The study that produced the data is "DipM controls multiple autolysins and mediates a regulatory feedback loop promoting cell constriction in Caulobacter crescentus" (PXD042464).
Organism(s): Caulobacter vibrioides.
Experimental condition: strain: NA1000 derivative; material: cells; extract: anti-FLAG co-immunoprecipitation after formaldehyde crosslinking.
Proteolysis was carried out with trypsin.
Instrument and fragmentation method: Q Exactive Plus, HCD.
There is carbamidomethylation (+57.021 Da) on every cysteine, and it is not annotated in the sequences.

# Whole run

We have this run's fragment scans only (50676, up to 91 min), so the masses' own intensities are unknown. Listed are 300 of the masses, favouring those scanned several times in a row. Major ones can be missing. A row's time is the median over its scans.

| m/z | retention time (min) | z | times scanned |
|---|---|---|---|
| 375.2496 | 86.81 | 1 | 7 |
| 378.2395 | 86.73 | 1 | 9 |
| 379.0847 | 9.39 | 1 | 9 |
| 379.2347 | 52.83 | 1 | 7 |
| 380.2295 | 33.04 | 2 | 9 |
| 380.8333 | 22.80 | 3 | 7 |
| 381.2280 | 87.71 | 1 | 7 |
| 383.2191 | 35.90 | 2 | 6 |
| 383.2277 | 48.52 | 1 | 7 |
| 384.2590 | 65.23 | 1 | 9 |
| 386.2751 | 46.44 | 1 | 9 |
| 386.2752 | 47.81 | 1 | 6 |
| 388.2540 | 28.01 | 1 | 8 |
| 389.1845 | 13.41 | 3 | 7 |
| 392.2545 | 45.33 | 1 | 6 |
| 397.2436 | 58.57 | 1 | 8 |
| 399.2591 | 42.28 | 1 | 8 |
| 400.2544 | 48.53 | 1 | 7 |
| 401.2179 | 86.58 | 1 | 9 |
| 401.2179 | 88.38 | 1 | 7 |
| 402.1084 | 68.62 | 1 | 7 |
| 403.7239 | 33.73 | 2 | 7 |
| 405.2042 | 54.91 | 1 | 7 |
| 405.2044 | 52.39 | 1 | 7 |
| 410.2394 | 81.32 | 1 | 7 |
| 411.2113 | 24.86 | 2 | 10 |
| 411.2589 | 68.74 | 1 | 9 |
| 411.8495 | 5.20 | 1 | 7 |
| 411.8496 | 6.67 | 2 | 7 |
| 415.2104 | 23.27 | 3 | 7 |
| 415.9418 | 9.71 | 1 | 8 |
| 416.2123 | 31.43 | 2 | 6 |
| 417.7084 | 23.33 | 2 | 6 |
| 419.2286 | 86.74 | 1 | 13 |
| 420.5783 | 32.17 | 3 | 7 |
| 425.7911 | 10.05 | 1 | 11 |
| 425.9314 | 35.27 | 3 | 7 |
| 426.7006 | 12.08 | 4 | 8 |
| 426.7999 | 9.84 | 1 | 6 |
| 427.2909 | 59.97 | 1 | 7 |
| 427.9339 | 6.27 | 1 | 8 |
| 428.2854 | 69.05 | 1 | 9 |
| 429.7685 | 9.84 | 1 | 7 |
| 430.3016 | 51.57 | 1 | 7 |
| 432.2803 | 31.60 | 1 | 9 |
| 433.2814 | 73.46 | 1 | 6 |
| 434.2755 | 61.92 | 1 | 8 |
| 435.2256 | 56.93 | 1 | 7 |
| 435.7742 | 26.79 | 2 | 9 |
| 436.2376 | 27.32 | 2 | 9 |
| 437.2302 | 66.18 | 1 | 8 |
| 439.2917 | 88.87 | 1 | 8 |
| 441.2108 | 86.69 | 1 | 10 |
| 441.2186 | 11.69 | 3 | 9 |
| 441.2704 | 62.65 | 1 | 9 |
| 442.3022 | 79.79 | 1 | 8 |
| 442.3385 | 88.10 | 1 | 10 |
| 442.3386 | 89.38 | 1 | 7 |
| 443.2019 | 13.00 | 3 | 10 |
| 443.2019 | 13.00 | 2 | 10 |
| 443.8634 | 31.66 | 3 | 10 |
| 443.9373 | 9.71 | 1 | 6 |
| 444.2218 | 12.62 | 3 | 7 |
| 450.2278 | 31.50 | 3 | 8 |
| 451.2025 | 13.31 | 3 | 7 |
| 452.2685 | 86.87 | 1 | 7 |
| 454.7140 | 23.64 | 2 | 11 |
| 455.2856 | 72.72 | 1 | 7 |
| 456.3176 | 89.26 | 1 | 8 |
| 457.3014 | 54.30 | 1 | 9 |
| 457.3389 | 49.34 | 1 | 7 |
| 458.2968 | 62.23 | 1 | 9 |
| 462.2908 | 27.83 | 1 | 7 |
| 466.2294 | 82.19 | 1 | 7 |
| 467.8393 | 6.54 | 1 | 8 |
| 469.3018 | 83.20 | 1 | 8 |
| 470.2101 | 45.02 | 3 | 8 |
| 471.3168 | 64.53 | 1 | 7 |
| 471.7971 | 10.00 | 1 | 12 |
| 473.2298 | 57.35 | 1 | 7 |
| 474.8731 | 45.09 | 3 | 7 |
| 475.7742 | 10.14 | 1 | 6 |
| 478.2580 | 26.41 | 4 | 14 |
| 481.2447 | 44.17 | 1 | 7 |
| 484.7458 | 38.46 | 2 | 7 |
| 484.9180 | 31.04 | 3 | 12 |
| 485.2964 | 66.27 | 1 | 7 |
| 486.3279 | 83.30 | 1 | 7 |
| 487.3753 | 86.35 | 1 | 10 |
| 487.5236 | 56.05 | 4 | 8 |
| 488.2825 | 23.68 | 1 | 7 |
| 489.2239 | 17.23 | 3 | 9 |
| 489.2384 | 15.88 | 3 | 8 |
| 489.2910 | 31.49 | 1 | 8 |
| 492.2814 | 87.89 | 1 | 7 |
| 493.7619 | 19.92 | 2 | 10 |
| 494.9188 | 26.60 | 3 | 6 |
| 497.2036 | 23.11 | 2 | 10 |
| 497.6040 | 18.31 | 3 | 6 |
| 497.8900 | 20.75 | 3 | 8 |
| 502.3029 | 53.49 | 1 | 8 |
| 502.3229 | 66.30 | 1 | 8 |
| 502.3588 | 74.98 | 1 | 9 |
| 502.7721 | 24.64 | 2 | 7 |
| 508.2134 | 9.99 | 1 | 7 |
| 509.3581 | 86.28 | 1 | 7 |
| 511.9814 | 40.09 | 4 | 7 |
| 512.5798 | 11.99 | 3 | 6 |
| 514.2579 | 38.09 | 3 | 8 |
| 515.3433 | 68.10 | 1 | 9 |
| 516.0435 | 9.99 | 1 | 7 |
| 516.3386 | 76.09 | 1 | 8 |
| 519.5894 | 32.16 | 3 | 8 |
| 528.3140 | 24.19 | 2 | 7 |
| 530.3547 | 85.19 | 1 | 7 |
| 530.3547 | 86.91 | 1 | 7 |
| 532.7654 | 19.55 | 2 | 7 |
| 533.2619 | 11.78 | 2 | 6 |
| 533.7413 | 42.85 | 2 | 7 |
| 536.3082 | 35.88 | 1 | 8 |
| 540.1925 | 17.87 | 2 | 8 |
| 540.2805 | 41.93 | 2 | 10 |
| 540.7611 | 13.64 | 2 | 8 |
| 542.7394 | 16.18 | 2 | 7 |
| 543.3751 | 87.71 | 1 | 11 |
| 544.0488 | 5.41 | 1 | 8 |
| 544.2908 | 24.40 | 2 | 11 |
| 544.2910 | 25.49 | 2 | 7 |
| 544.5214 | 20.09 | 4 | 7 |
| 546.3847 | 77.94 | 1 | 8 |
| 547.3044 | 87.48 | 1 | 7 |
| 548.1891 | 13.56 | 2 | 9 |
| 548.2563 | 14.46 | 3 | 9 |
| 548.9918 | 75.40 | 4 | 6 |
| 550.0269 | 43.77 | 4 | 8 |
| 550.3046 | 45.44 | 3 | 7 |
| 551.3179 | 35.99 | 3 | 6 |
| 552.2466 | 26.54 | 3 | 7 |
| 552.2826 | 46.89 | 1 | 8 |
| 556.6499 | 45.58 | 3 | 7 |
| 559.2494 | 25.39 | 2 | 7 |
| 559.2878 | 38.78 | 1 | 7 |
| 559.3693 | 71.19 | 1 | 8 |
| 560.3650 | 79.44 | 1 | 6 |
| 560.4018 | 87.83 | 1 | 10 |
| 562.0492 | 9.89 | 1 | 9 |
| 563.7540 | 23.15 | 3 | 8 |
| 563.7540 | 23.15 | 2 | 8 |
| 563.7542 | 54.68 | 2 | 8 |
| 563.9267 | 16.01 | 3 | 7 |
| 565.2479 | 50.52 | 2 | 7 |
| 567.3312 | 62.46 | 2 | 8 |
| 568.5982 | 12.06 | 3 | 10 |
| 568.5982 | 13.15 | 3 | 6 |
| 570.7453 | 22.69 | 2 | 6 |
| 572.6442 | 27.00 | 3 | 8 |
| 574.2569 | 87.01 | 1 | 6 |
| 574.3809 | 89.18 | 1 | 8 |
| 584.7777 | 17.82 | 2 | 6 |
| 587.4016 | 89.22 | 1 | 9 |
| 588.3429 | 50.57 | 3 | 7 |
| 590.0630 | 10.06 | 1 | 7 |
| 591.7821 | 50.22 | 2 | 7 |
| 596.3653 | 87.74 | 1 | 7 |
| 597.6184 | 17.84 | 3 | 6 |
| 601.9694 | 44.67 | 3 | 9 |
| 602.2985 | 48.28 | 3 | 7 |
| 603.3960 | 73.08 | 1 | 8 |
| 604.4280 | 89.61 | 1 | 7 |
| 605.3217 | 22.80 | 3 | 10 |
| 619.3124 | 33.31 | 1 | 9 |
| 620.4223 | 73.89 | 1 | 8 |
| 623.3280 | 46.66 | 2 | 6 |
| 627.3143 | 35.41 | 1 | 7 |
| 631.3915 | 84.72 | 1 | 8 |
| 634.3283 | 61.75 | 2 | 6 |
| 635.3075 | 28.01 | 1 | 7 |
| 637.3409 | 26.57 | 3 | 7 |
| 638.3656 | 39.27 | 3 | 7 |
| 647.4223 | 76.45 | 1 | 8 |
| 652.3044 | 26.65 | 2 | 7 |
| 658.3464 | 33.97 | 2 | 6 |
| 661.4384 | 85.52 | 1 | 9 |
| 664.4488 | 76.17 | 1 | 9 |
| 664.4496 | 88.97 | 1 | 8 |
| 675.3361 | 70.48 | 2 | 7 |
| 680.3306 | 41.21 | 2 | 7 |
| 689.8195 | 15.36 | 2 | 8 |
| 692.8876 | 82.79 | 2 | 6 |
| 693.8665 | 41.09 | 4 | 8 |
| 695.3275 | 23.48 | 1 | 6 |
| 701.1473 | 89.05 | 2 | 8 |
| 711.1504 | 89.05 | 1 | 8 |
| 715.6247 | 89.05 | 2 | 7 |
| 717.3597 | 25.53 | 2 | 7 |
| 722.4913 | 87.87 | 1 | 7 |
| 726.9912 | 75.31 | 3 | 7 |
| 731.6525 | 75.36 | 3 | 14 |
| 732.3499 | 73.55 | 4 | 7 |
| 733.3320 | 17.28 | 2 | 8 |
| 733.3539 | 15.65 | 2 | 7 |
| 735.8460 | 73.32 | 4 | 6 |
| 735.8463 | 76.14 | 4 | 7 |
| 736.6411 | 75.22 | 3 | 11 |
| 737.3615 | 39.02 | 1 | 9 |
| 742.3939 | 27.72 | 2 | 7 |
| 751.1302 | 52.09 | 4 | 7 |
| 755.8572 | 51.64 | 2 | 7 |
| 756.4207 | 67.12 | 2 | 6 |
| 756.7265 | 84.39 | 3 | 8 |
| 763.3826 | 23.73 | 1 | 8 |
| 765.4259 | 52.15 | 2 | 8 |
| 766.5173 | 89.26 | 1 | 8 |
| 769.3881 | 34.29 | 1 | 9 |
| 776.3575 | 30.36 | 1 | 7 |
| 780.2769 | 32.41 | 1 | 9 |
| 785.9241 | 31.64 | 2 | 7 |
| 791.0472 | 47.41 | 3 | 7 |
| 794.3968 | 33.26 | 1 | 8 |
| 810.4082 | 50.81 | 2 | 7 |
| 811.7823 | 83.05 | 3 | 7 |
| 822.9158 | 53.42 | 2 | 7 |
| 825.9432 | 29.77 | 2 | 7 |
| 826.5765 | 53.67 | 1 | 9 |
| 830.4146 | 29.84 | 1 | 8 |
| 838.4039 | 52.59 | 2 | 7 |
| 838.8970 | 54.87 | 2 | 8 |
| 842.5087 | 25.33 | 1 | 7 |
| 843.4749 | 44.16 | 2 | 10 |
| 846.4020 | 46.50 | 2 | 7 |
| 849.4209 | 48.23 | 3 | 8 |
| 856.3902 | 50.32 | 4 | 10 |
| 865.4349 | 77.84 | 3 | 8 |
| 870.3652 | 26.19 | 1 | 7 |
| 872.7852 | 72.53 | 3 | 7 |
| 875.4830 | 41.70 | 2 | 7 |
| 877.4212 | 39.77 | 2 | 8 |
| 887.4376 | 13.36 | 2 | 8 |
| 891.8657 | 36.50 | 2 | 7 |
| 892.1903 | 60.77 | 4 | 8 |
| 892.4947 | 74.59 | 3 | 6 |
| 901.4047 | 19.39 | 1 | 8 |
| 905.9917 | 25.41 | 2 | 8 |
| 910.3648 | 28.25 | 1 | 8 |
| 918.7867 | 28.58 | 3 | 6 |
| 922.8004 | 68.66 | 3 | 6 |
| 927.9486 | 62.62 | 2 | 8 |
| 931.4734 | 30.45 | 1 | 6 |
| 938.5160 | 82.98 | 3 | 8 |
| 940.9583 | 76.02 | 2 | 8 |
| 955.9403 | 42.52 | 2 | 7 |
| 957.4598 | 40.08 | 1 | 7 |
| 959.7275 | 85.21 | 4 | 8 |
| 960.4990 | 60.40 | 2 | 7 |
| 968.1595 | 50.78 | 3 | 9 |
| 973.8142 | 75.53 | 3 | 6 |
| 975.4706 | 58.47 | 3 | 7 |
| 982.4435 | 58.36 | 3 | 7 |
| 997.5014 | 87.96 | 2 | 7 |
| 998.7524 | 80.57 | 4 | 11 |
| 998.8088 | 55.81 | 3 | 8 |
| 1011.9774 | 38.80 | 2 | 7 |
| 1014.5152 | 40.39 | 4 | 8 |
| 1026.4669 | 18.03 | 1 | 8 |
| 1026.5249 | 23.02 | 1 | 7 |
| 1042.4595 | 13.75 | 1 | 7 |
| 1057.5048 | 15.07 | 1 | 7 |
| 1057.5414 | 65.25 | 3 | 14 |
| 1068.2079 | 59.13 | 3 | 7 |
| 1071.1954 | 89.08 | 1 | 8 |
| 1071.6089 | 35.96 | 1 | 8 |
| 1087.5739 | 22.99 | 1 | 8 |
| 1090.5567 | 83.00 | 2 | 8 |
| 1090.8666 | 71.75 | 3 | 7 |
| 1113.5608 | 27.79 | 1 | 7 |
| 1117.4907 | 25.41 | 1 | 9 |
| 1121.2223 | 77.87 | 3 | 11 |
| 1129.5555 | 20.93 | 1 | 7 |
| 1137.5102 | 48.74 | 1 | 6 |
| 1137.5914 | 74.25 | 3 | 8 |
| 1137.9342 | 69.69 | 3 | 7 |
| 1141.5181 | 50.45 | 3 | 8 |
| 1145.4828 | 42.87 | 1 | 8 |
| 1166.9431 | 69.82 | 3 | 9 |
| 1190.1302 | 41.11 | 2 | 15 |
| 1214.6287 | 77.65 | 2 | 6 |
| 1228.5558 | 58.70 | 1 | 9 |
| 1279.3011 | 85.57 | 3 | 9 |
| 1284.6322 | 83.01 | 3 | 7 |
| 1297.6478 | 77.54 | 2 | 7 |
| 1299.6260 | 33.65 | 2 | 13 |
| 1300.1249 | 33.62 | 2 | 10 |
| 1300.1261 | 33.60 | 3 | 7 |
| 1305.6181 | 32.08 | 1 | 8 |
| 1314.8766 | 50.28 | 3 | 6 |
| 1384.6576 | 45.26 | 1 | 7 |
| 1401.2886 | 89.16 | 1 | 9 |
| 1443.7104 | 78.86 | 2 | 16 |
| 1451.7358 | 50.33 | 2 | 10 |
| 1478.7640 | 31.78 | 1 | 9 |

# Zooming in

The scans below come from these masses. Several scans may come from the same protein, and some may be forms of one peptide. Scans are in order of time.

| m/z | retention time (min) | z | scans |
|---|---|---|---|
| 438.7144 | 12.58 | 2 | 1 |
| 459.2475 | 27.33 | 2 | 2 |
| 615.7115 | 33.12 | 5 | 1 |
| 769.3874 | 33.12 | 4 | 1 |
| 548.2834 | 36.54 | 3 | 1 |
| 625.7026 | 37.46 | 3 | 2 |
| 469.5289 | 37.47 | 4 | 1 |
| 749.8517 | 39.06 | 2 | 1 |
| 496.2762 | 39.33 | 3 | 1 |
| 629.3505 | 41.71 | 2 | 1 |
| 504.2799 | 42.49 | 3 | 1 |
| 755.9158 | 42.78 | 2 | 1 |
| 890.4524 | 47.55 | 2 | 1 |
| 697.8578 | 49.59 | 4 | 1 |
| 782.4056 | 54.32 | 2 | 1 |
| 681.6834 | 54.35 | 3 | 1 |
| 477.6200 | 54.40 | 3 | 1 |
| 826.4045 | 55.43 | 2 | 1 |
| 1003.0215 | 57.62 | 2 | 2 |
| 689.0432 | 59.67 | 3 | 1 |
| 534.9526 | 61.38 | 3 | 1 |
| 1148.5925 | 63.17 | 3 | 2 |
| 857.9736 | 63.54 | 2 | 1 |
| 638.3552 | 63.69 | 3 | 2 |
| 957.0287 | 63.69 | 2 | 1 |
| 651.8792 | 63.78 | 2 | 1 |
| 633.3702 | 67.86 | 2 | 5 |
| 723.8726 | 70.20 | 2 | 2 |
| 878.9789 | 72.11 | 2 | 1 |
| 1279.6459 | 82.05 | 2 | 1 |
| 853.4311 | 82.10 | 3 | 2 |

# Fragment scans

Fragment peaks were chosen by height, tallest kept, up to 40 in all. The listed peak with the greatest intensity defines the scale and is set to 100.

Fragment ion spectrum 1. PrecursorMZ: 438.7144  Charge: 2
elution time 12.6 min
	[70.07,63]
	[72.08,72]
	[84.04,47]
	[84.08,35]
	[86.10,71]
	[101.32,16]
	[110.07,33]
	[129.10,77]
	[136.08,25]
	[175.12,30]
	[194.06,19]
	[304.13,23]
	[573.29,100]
Peptide: unknown

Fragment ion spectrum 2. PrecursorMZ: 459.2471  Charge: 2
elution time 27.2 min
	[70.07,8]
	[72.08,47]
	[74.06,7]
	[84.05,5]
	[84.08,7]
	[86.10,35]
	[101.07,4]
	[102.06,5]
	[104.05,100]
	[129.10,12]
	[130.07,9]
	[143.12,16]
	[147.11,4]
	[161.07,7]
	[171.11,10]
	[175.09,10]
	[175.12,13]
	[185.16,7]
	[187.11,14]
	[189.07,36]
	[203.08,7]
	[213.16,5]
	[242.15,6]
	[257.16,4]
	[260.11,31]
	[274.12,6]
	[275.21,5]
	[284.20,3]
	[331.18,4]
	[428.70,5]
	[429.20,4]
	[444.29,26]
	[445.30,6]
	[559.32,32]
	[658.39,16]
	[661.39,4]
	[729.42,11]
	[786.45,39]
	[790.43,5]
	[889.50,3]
Peptide: MGAVDGLVR - confident
From: MA superfamily peptidase (CCNA_01122, A0A0H3C6I6)
Annotation: 104.05: imm. M, 72.08: imm. V, 786.45: y8+, 189.07: b2+, 86.10: imm. L/I, 559.32: y5+, 260.11: b3+, 444.29: y4+, 143.12: internal AV-CO, 658.39: y6+, 175.12: y1+, 729.42: y7+, 171.11: internal AV, 161.07: a2+, 185.16: internal LV-CO, 213.16: internal LV, 257.16: y2-NH3+
Probable second peptide in the scan: MAAVLVETDAVKK, 3+, precursor 458.93. Ions: 147.11: y1+, 203.08: b2+, 274.12: b3+, 275.21: y2+, 661.39: y6+, 790.43: y7+, 889.50: y8+

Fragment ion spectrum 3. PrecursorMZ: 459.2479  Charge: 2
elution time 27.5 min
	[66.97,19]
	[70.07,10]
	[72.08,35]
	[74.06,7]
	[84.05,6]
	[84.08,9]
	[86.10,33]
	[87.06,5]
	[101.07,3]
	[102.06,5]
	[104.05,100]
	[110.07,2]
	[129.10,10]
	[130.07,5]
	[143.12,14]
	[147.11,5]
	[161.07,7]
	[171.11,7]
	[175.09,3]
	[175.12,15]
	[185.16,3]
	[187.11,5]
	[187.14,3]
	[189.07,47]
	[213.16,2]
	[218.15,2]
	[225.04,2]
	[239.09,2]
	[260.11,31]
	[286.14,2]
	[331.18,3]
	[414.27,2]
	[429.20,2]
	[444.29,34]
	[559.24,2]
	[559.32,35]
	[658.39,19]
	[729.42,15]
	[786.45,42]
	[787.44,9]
Same precursor as scan 2 and at about the same time. Recurring here: scan 2's b2+, b3+, y1+, y4+, y5+, y6+, y7+ and y8+.
Peptide: MGAVDGLVR - confident
From: MA superfamily peptidase (CCNA_01122, A0A0H3C6I6)
Annotation: 104.05: imm. M, 189.07: b2+, 786.45: y8+, 72.08: imm. V, 559.32: y5+, 444.29: y4+, 86.10: imm. L/I, 260.11: b3+, 658.39: y6+, 175.12: y1+, 729.42: y7+, 143.12: internal AV-CO, 161.07: a2+, 171.11: internal AV, 185.16: internal LV-CO, 286.14: internal AVD, 213.16: internal LV

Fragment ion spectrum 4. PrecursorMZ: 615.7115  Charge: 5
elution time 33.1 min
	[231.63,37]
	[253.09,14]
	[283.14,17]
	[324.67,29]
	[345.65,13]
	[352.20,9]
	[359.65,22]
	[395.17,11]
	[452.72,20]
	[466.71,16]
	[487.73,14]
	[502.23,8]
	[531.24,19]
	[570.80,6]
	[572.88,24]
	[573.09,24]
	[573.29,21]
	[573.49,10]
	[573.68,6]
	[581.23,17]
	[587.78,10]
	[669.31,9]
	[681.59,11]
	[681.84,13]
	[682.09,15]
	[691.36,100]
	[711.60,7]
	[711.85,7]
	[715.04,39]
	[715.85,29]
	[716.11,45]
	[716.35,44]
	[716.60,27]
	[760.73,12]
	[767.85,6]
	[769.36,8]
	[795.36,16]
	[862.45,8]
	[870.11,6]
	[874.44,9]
Peptide: TLHDVNDHAPARPLSLYISPNDADMRR - confident
From: MA superfamily peptidase (CCNA_01122, A0A0H3C6I6)
Annotation: 691.36: y18+++, 715.04: y19+++, 231.63: y3++, 324.67: y5++, 573.09: y25^5 iso1, 572.88: y25^5, 573.29: y25^5 iso2, 531.24: y9++, 795.36: b7+, 466.71: b8++, 487.73: y8++, 253.09: internal HD, 760.73: y20+++, 573.49: y25^5 iso3, 587.78: y10++, 669.31: y11++, 874.44: y15++, 352.20: b3+, 502.23: b9++, 870.11: y23+++

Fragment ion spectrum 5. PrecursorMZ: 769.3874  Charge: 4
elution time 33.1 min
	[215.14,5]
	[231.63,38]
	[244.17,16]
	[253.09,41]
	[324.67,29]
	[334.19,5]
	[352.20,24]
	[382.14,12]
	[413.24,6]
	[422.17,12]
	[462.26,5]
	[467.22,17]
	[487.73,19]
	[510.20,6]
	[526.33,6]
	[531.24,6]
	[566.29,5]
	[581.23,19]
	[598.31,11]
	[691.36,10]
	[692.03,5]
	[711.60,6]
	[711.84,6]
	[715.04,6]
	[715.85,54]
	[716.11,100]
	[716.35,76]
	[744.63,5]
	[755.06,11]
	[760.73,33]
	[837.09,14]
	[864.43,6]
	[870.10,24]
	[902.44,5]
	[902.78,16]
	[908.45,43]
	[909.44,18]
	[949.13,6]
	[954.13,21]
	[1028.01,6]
The same neutral mass as scan 4, at another charge and at about the same time. Shared peaks include that scan's y3++, y5++, y8++, y9++, y18+++, y19+++, y20+++ and y23+++.
Peptide: TLHDVNDHAPARPLSLYISPNDADMRR - probable
From: MA superfamily peptidase (CCNA_01122, A0A0H3C6I6)
Annotation: 716.11: y25++++ iso1, 716.35: y25++++ iso2, 715.85: y25++++, 908.45: y24+++, 253.09: internal HD, 231.63: y3++, 760.73: y20+++, 324.67: y5++, 352.20: b3+, 870.10: y23+++, 954.13: y25+++, 487.73: y8++, 467.22: b4+, 837.09: y22+++, 691.36: y18+++, 715.04: y19+++, 531.24: y9++, 334.19: b3-H2O+, 566.29: b5+, 215.14: b2+, 462.26: y3+

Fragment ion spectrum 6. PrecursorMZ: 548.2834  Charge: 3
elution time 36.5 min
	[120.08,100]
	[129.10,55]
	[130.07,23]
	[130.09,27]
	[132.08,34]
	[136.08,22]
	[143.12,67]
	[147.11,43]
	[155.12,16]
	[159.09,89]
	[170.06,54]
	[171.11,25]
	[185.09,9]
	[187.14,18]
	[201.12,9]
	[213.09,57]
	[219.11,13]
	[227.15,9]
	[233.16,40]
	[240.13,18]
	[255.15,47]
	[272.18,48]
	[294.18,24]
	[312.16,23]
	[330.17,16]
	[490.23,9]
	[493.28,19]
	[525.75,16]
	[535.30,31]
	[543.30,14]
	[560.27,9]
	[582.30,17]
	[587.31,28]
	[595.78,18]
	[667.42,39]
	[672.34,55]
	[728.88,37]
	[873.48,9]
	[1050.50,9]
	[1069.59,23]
Peptide: WLEEARDHLGAAFK - probable
From: MA superfamily peptidase (CCNA_01122, A0A0H3C6I6)
Annotation: 120.08: imm. F, 159.09: imm. W, 672.34: y12++, 129.10: y1-H2O+, 272.18: a2+, 147.11: y1+, 728.88: y13++, 130.09: y1-NH3+, 294.18: y2+, 493.28: y5+, 595.78: b10-NH3++, 543.30: y10++

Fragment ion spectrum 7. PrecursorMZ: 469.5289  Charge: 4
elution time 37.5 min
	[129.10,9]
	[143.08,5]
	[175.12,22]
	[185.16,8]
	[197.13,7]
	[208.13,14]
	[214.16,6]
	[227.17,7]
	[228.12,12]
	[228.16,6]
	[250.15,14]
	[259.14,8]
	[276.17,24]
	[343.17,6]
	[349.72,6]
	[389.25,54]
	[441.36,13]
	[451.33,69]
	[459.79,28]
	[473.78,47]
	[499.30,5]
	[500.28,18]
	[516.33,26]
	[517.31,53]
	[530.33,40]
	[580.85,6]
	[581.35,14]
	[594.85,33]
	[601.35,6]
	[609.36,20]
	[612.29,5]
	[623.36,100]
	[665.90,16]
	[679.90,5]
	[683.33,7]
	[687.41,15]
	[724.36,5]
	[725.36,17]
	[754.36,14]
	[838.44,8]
Peptide: RLPRPPSAAIEGLQITR - confident
From: MA superfamily peptidase (CCNA_01122, A0A0H3C6I6)
Annotation: 623.36: b12++, 389.25: y3+, 517.31: y4+, 473.78: b9++, 530.33: b10++, 594.85: b11++, 276.17: y2+, 175.12: y1+, 500.28: y4-NH3+, 687.41: y6+, 250.15: y4-H2O++, 259.14: y2-NH3+, 143.08: internal AA, 679.90: b13++, 499.30: y4-H2O+

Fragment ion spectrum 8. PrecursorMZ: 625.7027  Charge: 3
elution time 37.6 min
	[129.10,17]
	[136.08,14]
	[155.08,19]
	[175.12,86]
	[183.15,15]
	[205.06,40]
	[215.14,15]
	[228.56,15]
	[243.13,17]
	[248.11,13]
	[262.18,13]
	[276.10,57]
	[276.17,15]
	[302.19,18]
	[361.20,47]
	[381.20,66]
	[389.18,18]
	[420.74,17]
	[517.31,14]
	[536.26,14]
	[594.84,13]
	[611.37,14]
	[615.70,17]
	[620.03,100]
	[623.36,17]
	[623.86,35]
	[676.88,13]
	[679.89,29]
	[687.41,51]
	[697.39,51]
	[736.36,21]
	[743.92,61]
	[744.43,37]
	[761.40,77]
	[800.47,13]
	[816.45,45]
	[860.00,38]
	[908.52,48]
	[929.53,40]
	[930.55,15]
The same neutral mass as scan 7, at another charge and at about the same time. The peaks in common include that scan's b11++, b12++, b13++, y1+, y2+, y4+ and y6+.
Peptide: RLPRPPSAAIEGLQITR - confident
From: MA superfamily peptidase (CCNA_01122, A0A0H3C6I6)
Annotation: 620.03: parent-NH3+++, 175.12: y1+, 743.92: b14++, 687.41: y6+, 816.45: y7+, 929.53: y8+, 860.00: y16++, 679.89: b13++, 302.19: b5-NH3++, 243.13: internal IE, 623.36: b12++, 276.17: y2+, 215.14: internal IT, 517.31: y4+, 800.47: b15++, 676.88: y13++, 594.84: b11++, 262.18: b4++

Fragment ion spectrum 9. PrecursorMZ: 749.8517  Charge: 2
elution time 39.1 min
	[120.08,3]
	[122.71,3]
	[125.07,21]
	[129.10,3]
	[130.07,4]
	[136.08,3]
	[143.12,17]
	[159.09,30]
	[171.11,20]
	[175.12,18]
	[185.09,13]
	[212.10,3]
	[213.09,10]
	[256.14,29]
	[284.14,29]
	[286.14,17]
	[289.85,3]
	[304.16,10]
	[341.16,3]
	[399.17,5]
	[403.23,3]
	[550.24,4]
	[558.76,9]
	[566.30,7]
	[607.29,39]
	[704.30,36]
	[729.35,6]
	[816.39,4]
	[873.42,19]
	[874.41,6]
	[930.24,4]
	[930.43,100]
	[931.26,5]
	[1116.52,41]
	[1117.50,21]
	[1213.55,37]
Peptide: VADPWGGSYYVER - confident
From: Methylmalonyl-CoA mutase (CCNA_02459, A0A0H3C9U4)
Annotation: 930.43: y8+, 1116.52: y9+, 607.29: y10++, 1213.55: y10+, 159.09: imm. W, 284.14: internal PW, 256.14: internal PW-CO, 171.11: b2+, 873.42: y7+, 175.12: y1+, 286.14: b3+, 143.12: a2+, 185.09: internal DP-CO, 304.16: y2+, 213.09: internal DP, 558.76: y9++, 566.30: y4+, 729.35: y5+, 399.17: internal DPW, 550.24: y9-NH3++, 816.39: y6+, 341.16: internal PWG, 403.23: y3+, 136.08: imm. Y

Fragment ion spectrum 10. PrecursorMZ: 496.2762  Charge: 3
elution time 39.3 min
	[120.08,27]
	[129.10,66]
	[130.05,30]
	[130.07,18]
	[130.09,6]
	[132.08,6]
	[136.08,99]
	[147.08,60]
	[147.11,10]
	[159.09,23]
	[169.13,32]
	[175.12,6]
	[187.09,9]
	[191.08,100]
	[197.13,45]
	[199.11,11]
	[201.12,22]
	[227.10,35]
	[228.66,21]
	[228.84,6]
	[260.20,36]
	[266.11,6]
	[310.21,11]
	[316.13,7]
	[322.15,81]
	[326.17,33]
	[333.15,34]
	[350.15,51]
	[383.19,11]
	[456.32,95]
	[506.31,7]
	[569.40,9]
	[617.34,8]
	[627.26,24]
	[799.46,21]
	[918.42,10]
Peptide: YKPEVADDIPVLK - confident
From: Methylmalonyl-CoA mutase (CCNA_02459, A0A0H3C9U4)
Annotation: 136.08: imm. Y, 456.32: y4+, 129.10: y1-H2O+, 260.20: y2+, 326.17: internal PEV, 627.26: internal PEVADD, 799.46: y7+, 228.66: y4++, 310.21: internal IPV, 147.11: y1+, 918.42: b8+, 569.40: y5+, 130.09: y1-NH3+

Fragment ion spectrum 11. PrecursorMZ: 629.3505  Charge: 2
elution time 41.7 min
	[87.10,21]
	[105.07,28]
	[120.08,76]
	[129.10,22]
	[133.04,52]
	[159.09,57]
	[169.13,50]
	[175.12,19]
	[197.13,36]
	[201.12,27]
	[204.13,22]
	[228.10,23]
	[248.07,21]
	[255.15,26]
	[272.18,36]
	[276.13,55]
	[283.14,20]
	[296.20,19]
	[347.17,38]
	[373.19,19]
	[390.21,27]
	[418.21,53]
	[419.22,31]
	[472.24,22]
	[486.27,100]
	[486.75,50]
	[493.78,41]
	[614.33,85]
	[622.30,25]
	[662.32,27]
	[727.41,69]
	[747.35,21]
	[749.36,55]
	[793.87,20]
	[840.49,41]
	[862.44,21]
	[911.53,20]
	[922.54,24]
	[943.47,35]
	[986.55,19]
Peptide: AGFAAIIGAPNAGK - confident
From: GTPase Era (era, B8H630)
Annotation: 486.27: y5+, 614.33: y7+, 120.08: imm. F, 727.41: y8+, 276.13: b3+, 418.21: b5+, 840.49: y9+, 347.17: b4+, 390.21: a5+, 129.10: y1-H2O+, 204.13: y2+, 911.53: y10+, 283.14: internal APN

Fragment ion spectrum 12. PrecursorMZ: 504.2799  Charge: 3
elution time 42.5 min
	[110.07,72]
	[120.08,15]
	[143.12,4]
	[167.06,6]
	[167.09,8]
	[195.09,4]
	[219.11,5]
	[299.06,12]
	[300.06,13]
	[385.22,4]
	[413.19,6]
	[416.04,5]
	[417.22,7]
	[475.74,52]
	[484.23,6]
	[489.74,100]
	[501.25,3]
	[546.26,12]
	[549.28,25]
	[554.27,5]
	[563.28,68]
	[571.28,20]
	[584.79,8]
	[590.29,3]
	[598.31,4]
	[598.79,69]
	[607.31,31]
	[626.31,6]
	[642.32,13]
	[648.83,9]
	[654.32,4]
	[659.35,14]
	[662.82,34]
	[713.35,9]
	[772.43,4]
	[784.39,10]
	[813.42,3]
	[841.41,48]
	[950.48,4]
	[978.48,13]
Peptide: LPASADALILENQR - probable
From: MA superfamily peptidase (CCNA_01122, A0A0H3C6I6)
Annotation: 659.35: y5+, 642.32: y5-NH3+, 546.26: y4+, 417.22: y3+, 626.31: b7+, 772.43: y6+

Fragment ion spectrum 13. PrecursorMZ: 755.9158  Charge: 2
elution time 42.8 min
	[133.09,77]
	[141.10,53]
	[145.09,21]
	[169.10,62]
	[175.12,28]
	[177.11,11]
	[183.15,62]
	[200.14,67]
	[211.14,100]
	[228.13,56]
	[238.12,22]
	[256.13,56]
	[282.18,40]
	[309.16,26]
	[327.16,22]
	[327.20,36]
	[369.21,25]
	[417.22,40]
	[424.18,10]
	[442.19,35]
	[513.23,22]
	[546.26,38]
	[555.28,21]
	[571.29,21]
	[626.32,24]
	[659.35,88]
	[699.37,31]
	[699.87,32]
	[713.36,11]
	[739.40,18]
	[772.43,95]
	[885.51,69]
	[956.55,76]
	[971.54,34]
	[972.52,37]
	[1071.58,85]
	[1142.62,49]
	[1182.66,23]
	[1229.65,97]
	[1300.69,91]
The same neutral mass as scan 12, in a different charge state and at about the same time. Shared peaks include scan 12's b7+, y3+, y4+, y5+ and y6+.
Peptide: LPASADALILENQR - confident
From: MA superfamily peptidase (CCNA_01122, A0A0H3C6I6)
Annotation: 211.14: b2+, 1229.65: y11+, 772.43: y6+, 1300.69: y12+, 659.35: y5+, 1071.58: y9+, 956.55: y8+, 885.51: y7+, 169.10: internal PA, 183.15: a2+, 256.13: internal PAS, 141.10: internal PA-CO, 1142.62: y10+, 417.22: y3+, 282.18: b3+, 546.26: y4+, 442.19: internal PASAD, 699.87: y13++ iso1, 699.37: y13++, 175.12: y1+, 369.21: b4+, 626.32: b7+, 238.12: internal PAS-H2O, 327.16: internal PASA, 513.23: internal PASADA, 555.28: b6+, 739.40: b8+

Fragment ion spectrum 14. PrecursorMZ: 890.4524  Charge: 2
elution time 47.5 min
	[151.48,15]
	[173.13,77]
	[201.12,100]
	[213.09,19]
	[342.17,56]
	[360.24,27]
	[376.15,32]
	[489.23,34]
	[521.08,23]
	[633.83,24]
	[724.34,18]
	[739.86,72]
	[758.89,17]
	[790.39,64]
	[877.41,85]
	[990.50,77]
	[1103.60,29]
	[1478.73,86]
Peptide: SITPDYLICLEDGRK - confident
From: ROS/MUCR transcriptional regulator MucR2 (mucR2, A0A0H3C684)
Annotation: 201.12: b2+, 1478.73: y12+, 877.41: y7+, 173.13: a2+, 990.50: y8+, 739.86: y12++, 790.39: b7+, 489.23: internal PDYL, 376.15: internal PDY, 360.24: y3+, 633.83: y10++, 213.09: internal PD

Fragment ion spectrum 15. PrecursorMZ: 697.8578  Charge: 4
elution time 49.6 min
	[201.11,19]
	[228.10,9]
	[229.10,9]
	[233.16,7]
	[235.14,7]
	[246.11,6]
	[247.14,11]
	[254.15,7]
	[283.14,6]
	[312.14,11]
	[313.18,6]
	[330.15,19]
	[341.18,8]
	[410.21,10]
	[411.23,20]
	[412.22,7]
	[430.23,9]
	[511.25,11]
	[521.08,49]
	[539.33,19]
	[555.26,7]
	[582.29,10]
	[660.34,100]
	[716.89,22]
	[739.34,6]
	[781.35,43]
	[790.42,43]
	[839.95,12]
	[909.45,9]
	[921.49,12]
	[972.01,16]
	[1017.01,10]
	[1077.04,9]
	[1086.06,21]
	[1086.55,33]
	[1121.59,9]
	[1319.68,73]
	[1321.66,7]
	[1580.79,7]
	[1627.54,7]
Peptide: STSGTLAPMTYVFIPANKKPETCFK - confident
From: Phosphonates-binding protein (CCNA_00367, A0A0H3C4D8)
Annotation: 660.34: y11++, 1319.68: y11+, 781.35: y6+, 790.42: y13++, 716.89: y12++, 1086.06: y18++, 411.23: internal PANK, 539.33: internal PANKK, 330.15: internal PMT, 972.01: y16++, 839.95: y14++, 921.49: y15++, 247.14: internal VF, 511.25: internal TYVF, 312.14: internal PMT-H2O, 410.21: internal YVF, 1077.04: y18-H2O++, 1121.59: y19++, 909.45: y7+, 228.10: internal TSG-H2O, 555.26: y4+, 1321.66: b24++, 246.11: internal TSG, 283.14: internal PAN

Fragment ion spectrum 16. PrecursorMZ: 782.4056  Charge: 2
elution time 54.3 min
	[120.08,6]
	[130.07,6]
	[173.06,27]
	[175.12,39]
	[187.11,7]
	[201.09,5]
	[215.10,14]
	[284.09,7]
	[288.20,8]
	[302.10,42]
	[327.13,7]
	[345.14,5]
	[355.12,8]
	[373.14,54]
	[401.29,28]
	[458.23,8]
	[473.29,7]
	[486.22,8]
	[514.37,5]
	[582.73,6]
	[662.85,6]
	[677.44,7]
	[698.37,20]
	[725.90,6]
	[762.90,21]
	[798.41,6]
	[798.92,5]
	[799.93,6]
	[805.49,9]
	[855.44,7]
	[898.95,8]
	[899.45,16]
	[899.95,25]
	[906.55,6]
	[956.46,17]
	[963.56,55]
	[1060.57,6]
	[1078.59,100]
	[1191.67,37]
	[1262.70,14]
Peptide: N(+0.98)GEALDGTQYILIR - confident
From: Large ribosomal subunit protein bL9 (rplI, B8GVN4)
Annotation: 1078.59: y9+, 963.56: y8+, 373.14: b4+, 302.10: b3+, 175.12: y1+, 1191.67: y10+, 401.29: y3+, 173.06: b2+, 1262.70: y11+, 805.49: y6+, 288.20: y2+, 486.22: b5+, 355.12: b4-H2O+, 458.23: a5+, 284.09: b3-H2O+, 677.44: y5+, 1060.57: y9-H2O+, 906.55: y7+, 201.09: internal EA, 345.14: a4+, 514.37: y4+

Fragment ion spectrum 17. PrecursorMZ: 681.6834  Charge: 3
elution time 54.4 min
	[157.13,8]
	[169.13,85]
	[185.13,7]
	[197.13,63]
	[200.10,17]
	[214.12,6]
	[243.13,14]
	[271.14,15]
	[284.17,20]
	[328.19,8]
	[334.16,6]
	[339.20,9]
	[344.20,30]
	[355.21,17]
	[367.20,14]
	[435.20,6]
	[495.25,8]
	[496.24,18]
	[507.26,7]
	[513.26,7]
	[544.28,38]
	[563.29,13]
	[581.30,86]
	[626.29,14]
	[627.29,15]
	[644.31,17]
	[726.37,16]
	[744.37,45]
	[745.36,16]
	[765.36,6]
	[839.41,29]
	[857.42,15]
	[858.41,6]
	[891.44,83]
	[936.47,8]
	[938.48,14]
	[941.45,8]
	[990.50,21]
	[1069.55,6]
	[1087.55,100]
Peptide: QAALEMVGGVPVFYPEAHK - confident
From: DUF2987 domain-containing protein (CCNA_02338, A0A0H3C8T8)
Annotation: 1087.55: y9+, 581.30: y5+, 169.13: internal VP-CO, 891.44: y7+, 197.13: internal VP, 744.37: y6+, 544.28: y9++, 344.20: internal PVF, 839.41: b9-H2O+, 990.50: y8+, 284.17: y2+, 496.24: b5-NH3+, 355.21: y3+, 200.10: b2+, 644.31: b6+, 857.42: b9+, 271.14: b3+, 938.48: b10-H2O+, 243.13: internal LE, 626.29: b6-H2O+, 367.20: b4-NH3+, 563.29: y5-H2O+, 495.25: b5-H2O+, 157.13: internal AL-CO, 185.13: internal AL, 507.26: internal PVFY, 513.26: b5+, 435.20: internal PEAH, 1069.55: y9-H2O+, 214.12: internal VGG

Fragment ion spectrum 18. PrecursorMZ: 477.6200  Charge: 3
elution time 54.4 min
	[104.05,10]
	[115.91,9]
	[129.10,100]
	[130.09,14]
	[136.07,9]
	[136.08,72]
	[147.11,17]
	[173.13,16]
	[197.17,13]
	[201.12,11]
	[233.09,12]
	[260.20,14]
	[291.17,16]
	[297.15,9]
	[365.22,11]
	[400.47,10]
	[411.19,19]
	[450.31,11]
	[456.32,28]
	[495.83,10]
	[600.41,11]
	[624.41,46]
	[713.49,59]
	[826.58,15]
Peptide: KFSISMIPAPVLK - probable
From: DUF2987 domain-containing protein (CCNA_02338, A0A0H3C8T8)
Annotation: 129.10: y1-H2O+, 624.41: y6+, 456.32: y4+, 147.11: y1+, 130.09: y1-NH3+, 260.20: y2+, 365.22: internal PAPV, 104.05: imm. M

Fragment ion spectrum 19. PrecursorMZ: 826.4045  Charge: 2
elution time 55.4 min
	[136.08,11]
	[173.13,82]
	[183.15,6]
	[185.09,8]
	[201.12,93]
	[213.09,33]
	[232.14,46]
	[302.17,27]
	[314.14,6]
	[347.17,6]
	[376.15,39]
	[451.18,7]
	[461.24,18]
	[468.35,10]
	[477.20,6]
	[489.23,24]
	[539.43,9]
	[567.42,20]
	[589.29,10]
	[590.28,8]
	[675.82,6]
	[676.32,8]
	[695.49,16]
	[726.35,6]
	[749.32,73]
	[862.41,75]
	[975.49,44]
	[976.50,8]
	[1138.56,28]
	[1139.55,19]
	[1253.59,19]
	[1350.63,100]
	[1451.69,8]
Relative to scan 14, this peptide measures about 128.10 Da lighter. The peaks in common include that scan's b2+. Moved by the same mass, divided by the ion's charge: scan 14's y3+ to 232.14 (y2+ here), y7+ to 749.32 (y6+ here), y8+ to 862.41 (y7+ here), y12+ to 1350.63 (y11+ here), y12++ to 675.82 (y11++ here).
Peptide: SITPDYLICLEDGR - confident
From: ROS/MUCR transcriptional regulator MucR2 (mucR2, A0A0H3C684)
Annotation: 1350.63: y11+, 201.12: b2+, 173.13: a2+, 862.41: y7+, 749.32: y6+, 232.14: y2+, 975.49: y8+, 376.15: internal PDY, 213.09: internal PD, 1138.56: y9+, 302.17: b3+, 489.23: internal PDYL, 1253.59: y10+, 136.08: imm. Y, 589.29: y5+, 185.09: internal PD-CO, 676.32: y11++ iso1, 1451.69: y12+, 347.17: y3+, 726.35: y12++, 314.14: internal TPD, 675.82: y11++, 477.20: internal TPDY

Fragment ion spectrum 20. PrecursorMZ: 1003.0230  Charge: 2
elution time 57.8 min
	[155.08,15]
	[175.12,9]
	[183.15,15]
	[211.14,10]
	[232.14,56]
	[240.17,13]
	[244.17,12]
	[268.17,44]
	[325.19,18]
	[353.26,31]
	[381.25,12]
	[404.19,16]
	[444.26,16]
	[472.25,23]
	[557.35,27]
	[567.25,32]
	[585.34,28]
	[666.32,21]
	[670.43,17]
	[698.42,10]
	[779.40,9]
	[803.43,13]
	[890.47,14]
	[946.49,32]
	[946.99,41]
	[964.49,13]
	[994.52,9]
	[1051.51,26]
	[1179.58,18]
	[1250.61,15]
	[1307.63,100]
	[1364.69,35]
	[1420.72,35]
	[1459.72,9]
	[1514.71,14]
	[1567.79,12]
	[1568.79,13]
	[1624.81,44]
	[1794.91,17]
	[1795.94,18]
Peptide: LPGIGFIGAQSGQIVYGDGR - probable
From: DUF2987 domain-containing protein (CCNA_02338, A0A0H3C8T8)
Annotation: 1307.63: y13+, 232.14: y2+, 268.17: b3+, 1624.81: y16+, 946.99: y19++ iso1, 1420.72: y14+, 946.49: y19++, 567.25: y5+, 353.26: a4+, 585.34: b6+, 557.35: a6+, 1051.51: y10+, 472.25: internal PGIGF, 666.32: y6+, 1179.58: y11+, 325.19: internal PGIG, 670.43: a7+, 1794.91: y18+, 404.19: y4+, 183.15: a2+, 155.08: internal PG, 1250.61: y12+, 240.17: a3+, 964.49: y9+, 1568.79: y15+ iso1, 1567.79: y15+, 381.25: b4+, 211.14: b2+, 698.42: b7+, 175.12: y1+, 994.52: parent-NH3++, 779.40: y7+

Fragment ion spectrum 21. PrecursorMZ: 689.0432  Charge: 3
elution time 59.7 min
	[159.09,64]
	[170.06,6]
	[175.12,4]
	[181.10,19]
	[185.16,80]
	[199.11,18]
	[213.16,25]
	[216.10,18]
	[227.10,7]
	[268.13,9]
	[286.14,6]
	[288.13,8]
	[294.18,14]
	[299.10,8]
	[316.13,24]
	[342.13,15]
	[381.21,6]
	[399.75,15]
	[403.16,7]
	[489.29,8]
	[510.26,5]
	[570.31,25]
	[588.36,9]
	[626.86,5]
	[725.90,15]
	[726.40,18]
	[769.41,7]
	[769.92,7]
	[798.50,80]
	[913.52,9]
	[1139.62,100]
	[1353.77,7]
Peptide: VIWESPTLPEDPLVWRK - confident
From: Phosphonates-binding protein (CCNA_00367, A0A0H3C4D8)
Annotation: 1139.62: y9+, 185.16: a2+, 798.50: y6+, 159.09: imm. W, 213.16: b2+, 570.31: y9++, 316.13: internal WE, 181.10: internal PT-H2O, 199.11: internal PT, 726.40: y12++ iso1, 399.75: y6++, 342.13: internal PED, 725.90: y12++, 268.13: internal SPT-H2O, 588.36: y4+, 913.52: y7+, 489.29: y3+, 288.13: internal WE-CO, 403.16: internal WES, 227.10: internal PE, 286.14: internal SPT, 626.86: y10++

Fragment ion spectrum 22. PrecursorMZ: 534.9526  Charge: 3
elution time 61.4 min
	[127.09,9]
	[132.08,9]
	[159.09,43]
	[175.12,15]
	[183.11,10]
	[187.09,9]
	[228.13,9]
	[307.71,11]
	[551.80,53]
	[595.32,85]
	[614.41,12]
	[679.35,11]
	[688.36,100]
Peptide: GAVWSPFEDILGRR - probable
From: MA superfamily peptidase (CCNA_01122, A0A0H3C6I6)
Annotation: 688.36: y11++, 595.32: y10++, 551.80: y9++, 159.09: imm. W, 175.12: y1+, 614.41: y5+, 307.71: y5++, 679.35: y11-H2O++, 228.13: b3+

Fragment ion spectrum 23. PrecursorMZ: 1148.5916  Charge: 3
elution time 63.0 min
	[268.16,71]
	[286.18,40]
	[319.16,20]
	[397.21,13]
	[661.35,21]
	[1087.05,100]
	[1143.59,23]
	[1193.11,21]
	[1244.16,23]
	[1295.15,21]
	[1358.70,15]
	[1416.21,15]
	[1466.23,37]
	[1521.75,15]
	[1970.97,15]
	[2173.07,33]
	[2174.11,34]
Peptide: VSVVETNGATTVLPVGDDGEFDRLPTLTQLN(+0.98)GK - possible
From: DUF2987 domain-containing protein (CCNA_02338, A0A0H3C8T8), if the peptide is right
Annotation: 1087.05: y20++, 268.16: b3-H2O+, 286.18: b3+, 2173.07: y20+, 1143.59: y21++, 661.35: y6+, 1193.11: y22++, 319.16: y3+, 1521.75: y29-NH3++

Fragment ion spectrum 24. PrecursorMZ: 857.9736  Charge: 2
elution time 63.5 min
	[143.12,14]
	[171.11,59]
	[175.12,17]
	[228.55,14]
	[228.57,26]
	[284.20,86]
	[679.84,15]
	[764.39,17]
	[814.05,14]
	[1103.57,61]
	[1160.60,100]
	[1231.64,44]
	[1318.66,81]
Peptide: AVLLSAGPEIEEFAIR - confident
From: Transcriptional regulatory protein FlbD (flbD, P17899)
Annotation: 1160.60: y10+, 284.20: b3+, 1318.66: y12+, 1103.57: y9+, 171.11: b2+, 1231.64: y11+, 175.12: y1+, 764.39: y6+, 143.12: a2+

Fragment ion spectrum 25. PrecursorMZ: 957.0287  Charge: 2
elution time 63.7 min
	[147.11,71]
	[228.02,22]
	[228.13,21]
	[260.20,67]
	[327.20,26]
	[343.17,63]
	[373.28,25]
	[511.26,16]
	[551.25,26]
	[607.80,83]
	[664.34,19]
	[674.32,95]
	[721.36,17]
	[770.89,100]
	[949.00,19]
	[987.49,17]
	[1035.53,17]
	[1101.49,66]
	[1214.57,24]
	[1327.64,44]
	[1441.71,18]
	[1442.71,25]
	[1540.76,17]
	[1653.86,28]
Peptide: RGEPAYPSENILNVLLK - confident
From: MA superfamily peptidase (CCNA_01122, A0A0H3C6I6)
Annotation: 770.89: b14++, 674.32: b6+, 607.80: b11++, 147.11: y1+, 260.20: y2+, 1101.49: b10+, 343.17: b3+, 1653.86: b15+, 327.20: internal LNV, 551.25: b10++, 1442.71: b13+ iso1, 373.28: y3+, 1214.57: b11+, 228.13: internal NI, 664.34: b12++, 1441.71: b13+, 1540.76: b14+, 721.36: b13++, 511.26: b5+

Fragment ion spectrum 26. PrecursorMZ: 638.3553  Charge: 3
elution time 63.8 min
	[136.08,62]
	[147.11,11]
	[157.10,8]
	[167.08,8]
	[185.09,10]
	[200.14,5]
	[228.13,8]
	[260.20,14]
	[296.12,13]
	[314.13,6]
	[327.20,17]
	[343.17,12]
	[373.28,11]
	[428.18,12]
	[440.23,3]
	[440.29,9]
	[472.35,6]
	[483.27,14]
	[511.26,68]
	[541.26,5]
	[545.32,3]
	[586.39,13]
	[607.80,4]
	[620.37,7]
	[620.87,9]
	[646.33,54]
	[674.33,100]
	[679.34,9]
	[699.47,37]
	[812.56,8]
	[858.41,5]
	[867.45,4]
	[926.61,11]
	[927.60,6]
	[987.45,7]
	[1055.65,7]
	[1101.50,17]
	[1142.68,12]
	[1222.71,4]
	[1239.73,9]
The same neutral mass as scan 25, in a different charge state and at about the same time. Recurring here: that scan's b3+, b5+, b6+, b10+, b11++, y1+, y2+ and y3+.
Peptide: RGEPAYPSENILNVLLK - confident
From: MA superfamily peptidase (CCNA_01122, A0A0H3C6I6)
Annotation: 674.33: b6+, 511.26: b5+, 136.08: imm. Y, 646.33: a6+, 699.47: y6+, 1101.50: b10+, 327.20: internal LNV, 260.20: y2+, 483.27: a5+, 586.39: y5+, 296.12: internal PSE-H2O, 1142.68: y10+, 343.17: b3+, 428.18: internal PSEN, 373.28: y3+, 147.11: y1+, 926.61: y8+, 185.09: internal PS, 1239.73: y11+, 440.29: internal ILNV, 620.87: y11++ iso1, 812.56: y7+, 228.13: internal NI, 157.10: internal PS-CO, 167.08: internal PS-H2O, 620.37: y11++, 987.45: b9+, 1055.65: y9+, 472.35: y4+, 314.13: internal PSE, 541.26: internal PSENI, 858.41: b8+, 200.14: internal NI-CO, 1222.71: y11-NH3+, 607.80: b11++, 440.23: b4+

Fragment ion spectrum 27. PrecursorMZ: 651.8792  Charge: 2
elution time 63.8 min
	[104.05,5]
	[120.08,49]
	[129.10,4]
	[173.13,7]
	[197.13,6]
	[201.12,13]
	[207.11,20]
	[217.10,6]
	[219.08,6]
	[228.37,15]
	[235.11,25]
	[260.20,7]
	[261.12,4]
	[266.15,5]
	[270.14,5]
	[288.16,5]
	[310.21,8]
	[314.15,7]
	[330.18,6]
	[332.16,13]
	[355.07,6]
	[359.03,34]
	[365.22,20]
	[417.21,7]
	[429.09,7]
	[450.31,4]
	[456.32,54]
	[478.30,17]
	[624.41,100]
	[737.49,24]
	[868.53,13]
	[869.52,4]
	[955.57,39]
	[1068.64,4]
Relative to scan 18, the neutral mass is about 128.09 Da lighter. Shared peaks include scan 18's y2+, y4+ and y6+.
Peptide: FSISMIPAPVLK - confident
From: DUF2987 domain-containing protein (CCNA_02338, A0A0H3C8T8)
Annotation: 624.41: y6+, 456.32: y4+, 120.08: imm. F, 955.57: y9+, 235.11: b2+, 737.49: y7+, 207.11: a2+, 365.22: internal PAPV, 478.30: internal PAPVL, 868.53: y8+, 332.16: internal ISM, 201.12: internal SI, 310.21: internal PVL, 417.21: b4-H2O+, 173.13: internal SI-CO, 314.15: internal ISM-H2O, 260.20: y2+, 197.13: internal PV, 217.10: b2-H2O+, 330.18: b3-H2O+, 219.08: internal SM, 288.16: internal SIS, 266.15: internal PAP, 104.05: imm. M, 270.14: internal SIS-H2O, 1068.64: y10+, 129.10: y1-H2O+

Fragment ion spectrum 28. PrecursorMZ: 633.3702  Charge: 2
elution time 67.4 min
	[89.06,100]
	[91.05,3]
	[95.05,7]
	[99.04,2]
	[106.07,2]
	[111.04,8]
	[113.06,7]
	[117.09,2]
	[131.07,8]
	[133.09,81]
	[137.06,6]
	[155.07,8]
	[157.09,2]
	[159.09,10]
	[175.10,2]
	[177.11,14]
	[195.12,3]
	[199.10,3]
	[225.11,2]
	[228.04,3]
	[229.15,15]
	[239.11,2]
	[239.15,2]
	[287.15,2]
Peptide: unknown

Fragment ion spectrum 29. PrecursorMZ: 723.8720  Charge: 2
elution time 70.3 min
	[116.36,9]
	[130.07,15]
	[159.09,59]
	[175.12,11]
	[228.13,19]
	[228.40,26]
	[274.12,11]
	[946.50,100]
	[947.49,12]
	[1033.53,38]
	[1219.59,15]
Peptide: GAVWSPFEDILGR - probable
From: MA superfamily peptidase (CCNA_01122, A0A0H3C6I6)
Annotation: 946.50: y8+, 159.09: imm. W, 1033.53: y9+, 228.13: b3+, 1219.59: y10+, 274.12: internal WS, 175.12: y1+

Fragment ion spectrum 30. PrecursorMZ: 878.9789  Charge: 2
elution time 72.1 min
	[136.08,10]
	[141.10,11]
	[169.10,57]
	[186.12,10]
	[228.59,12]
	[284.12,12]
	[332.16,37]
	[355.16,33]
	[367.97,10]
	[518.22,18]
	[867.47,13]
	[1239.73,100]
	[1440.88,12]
Against scan 26, the neutral mass is about 156.10 Da lighter. Shared peaks include that scan's y11+. Moved by the same mass: scan 26's b4+ to 284.12 (b3+ here), b5+ to 355.16 (b4+ here), b6+ to 518.22 (b5+ here).
Peptide: GEPAYPSENILNVLLK - possible
From: MA superfamily peptidase (CCNA_01122, A0A0H3C6I6), if the peptide is right
Annotation: 1239.73: y11+, 169.10: internal PA, 332.16: internal PAY, 355.16: b4+, 518.22: b5+, 284.12: b3+, 141.10: internal PA-CO, 136.08: imm. Y

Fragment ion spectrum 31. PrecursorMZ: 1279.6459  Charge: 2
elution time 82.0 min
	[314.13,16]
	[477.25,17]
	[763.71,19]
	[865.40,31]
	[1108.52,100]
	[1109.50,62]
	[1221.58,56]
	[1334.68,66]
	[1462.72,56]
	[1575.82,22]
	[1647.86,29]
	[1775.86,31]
Peptide: IAADPTDVEALQILGWSCMLQAR - probable
From: MA superfamily peptidase (CCNA_01122, A0A0H3C6I6)
Annotation: 1108.52: y9+, 1334.68: y11+, 1462.72: y12+, 1221.58: y10+, 865.40: y7+, 1775.86: y15+, 1575.82: y13+, 314.13: internal DPT

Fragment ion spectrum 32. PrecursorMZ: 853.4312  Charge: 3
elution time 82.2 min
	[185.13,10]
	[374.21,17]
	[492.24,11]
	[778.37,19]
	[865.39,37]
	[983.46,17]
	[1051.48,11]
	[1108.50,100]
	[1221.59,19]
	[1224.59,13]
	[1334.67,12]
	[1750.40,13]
The same neutral mass as scan 31, in a different charge state and at about the same time. The peaks in common include scan 31's y7+, y9+, y10+ and y11+.
Peptide: IAADPTDVEALQILGWSCMLQAR - probable
From: MA superfamily peptidase (CCNA_01122, A0A0H3C6I6)
Annotation: 1108.50: y9+, 865.39: y7+, 1221.59: y10+, 778.37: y6+, 374.21: y3+, 983.46: b10+, 1224.59: b12+, 1334.67: y11+, 1051.48: y8+, 185.13: b2+

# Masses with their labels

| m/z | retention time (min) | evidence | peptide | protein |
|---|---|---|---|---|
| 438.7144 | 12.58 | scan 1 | unknown | - |
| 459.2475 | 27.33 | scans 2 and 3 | MGAVDGLVR | MA superfamily peptidase (A0A0H3C6I6) |
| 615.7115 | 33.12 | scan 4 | TLHDVNDHAPARPLSLYISPNDADMRR | MA superfamily peptidase (A0A0H3C6I6) |
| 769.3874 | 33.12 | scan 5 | TLHDVNDHAPARPLSLYISPNDADMRR | MA superfamily peptidase (A0A0H3C6I6) |
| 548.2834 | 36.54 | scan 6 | WLEEARDHLGAAFK | MA superfamily peptidase (A0A0H3C6I6) |
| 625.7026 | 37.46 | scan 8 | RLPRPPSAAIEGLQITR | MA superfamily peptidase (A0A0H3C6I6) |
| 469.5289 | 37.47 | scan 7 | RLPRPPSAAIEGLQITR | MA superfamily peptidase (A0A0H3C6I6) |
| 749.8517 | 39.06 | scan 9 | VADPWGGSYYVER | Methylmalonyl-CoA mutase (A0A0H3C9U4) |
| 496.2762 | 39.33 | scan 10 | YKPEVADDIPVLK | Methylmalonyl-CoA mutase (A0A0H3C9U4) |
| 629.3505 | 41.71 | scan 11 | AGFAAIIGAPNAGK | era |
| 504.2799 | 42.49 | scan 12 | LPASADALILENQR | MA superfamily peptidase (A0A0H3C6I6) |
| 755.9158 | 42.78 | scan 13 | LPASADALILENQR | MA superfamily peptidase (A0A0H3C6I6) |
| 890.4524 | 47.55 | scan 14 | SITPDYLICLEDGRK | mucR2 |
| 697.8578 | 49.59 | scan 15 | STSGTLAPMTYVFIPANKKPETCFK | Phosphonates-binding protein (A0A0H3C4D8) |
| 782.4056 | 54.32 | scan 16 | N(+0.98)GEALDGTQYILIR | rplI |
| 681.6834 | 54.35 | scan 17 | QAALEMVGGVPVFYPEAHK | DUF2987 domain-containing protein (A0A0H3C8T8) |
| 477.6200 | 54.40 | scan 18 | KFSISMIPAPVLK | DUF2987 domain-containing protein (A0A0H3C8T8) |
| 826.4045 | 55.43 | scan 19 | SITPDYLICLEDGR | mucR2 |
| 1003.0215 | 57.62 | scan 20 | LPGIGFIGAQSGQIVYGDGR | DUF2987 domain-containing protein (A0A0H3C8T8) |
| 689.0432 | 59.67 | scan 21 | VIWESPTLPEDPLVWRK | Phosphonates-binding protein (A0A0H3C4D8) |
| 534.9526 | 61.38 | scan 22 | GAVWSPFEDILGRR | MA superfamily peptidase (A0A0H3C6I6) |
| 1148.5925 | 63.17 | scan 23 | VSVVETNGATTVLPVGDDGEFDRLPTLTQLN(+0.98)GK (uncertain) | DUF2987 domain-containing protein (A0A0H3C8T8), if the peptide is right |
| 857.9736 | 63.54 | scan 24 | AVLLSAGPEIEEFAIR | flbD |
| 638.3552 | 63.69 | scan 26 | RGEPAYPSENILNVLLK | MA superfamily peptidase (A0A0H3C6I6) |
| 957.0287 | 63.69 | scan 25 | RGEPAYPSENILNVLLK | MA superfamily peptidase (A0A0H3C6I6) |
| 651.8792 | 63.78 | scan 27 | FSISMIPAPVLK | DUF2987 domain-containing protein (A0A0H3C8T8) |
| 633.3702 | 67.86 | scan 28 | likely a PEG-type polymer or detergent, in a series 44.026 Da apart in neutral mass | - |
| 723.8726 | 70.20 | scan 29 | GAVWSPFEDILGR | MA superfamily peptidase (A0A0H3C6I6) |
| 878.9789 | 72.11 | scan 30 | GEPAYPSENILNVLLK (uncertain) | MA superfamily peptidase (A0A0H3C6I6), if the peptide is right |
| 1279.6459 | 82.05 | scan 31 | IAADPTDVEALQILGWSCMLQAR | MA superfamily peptidase (A0A0H3C6I6) |
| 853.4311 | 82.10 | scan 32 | IAADPTDVEALQILGWSCMLQAR | MA superfamily peptidase (A0A0H3C6I6) |

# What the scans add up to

- Scans 2, 3, 4, 5, 6, 7, 8, 12, 13, 22, 25, 26, 29, 31 and 32: 9 peptides of MA superfamily peptidase (CCNA_01122, A0A0H3C6I6). These scans cover residues 69-95, 184-197, 273-303, 358-380, 389-402, 419-435 and 448-456 of its 511 residues. Scan 30 may belong here too.
- Scans 9 and 10: 2 peptides of Methylmalonyl-CoA mutase (CCNA_02459, A0A0H3C9U4). These scans cover residues 388-400 and 459-471 of its 714 residues.
- Scans 14 and 19: 2 peptides of ROS/MUCR transcriptional regulator MucR2 (mucR2, A0A0H3C684). These scans cover residues 64-78 of its 139 residues.
- Scans 15 and 21: 2 peptides of Phosphonates-binding protein (CCNA_00367, A0A0H3C4D8). These scans cover residues 155-179 and 224-240 of its 341 residues.
- Scans 17, 18, 20 and 27: 4 peptides of DUF2987 domain-containing protein (CCNA_02338, A0A0H3C8T8). These scans cover residues 118-130 and 166-204 of its 225 residues. Scan 23 may belong here too.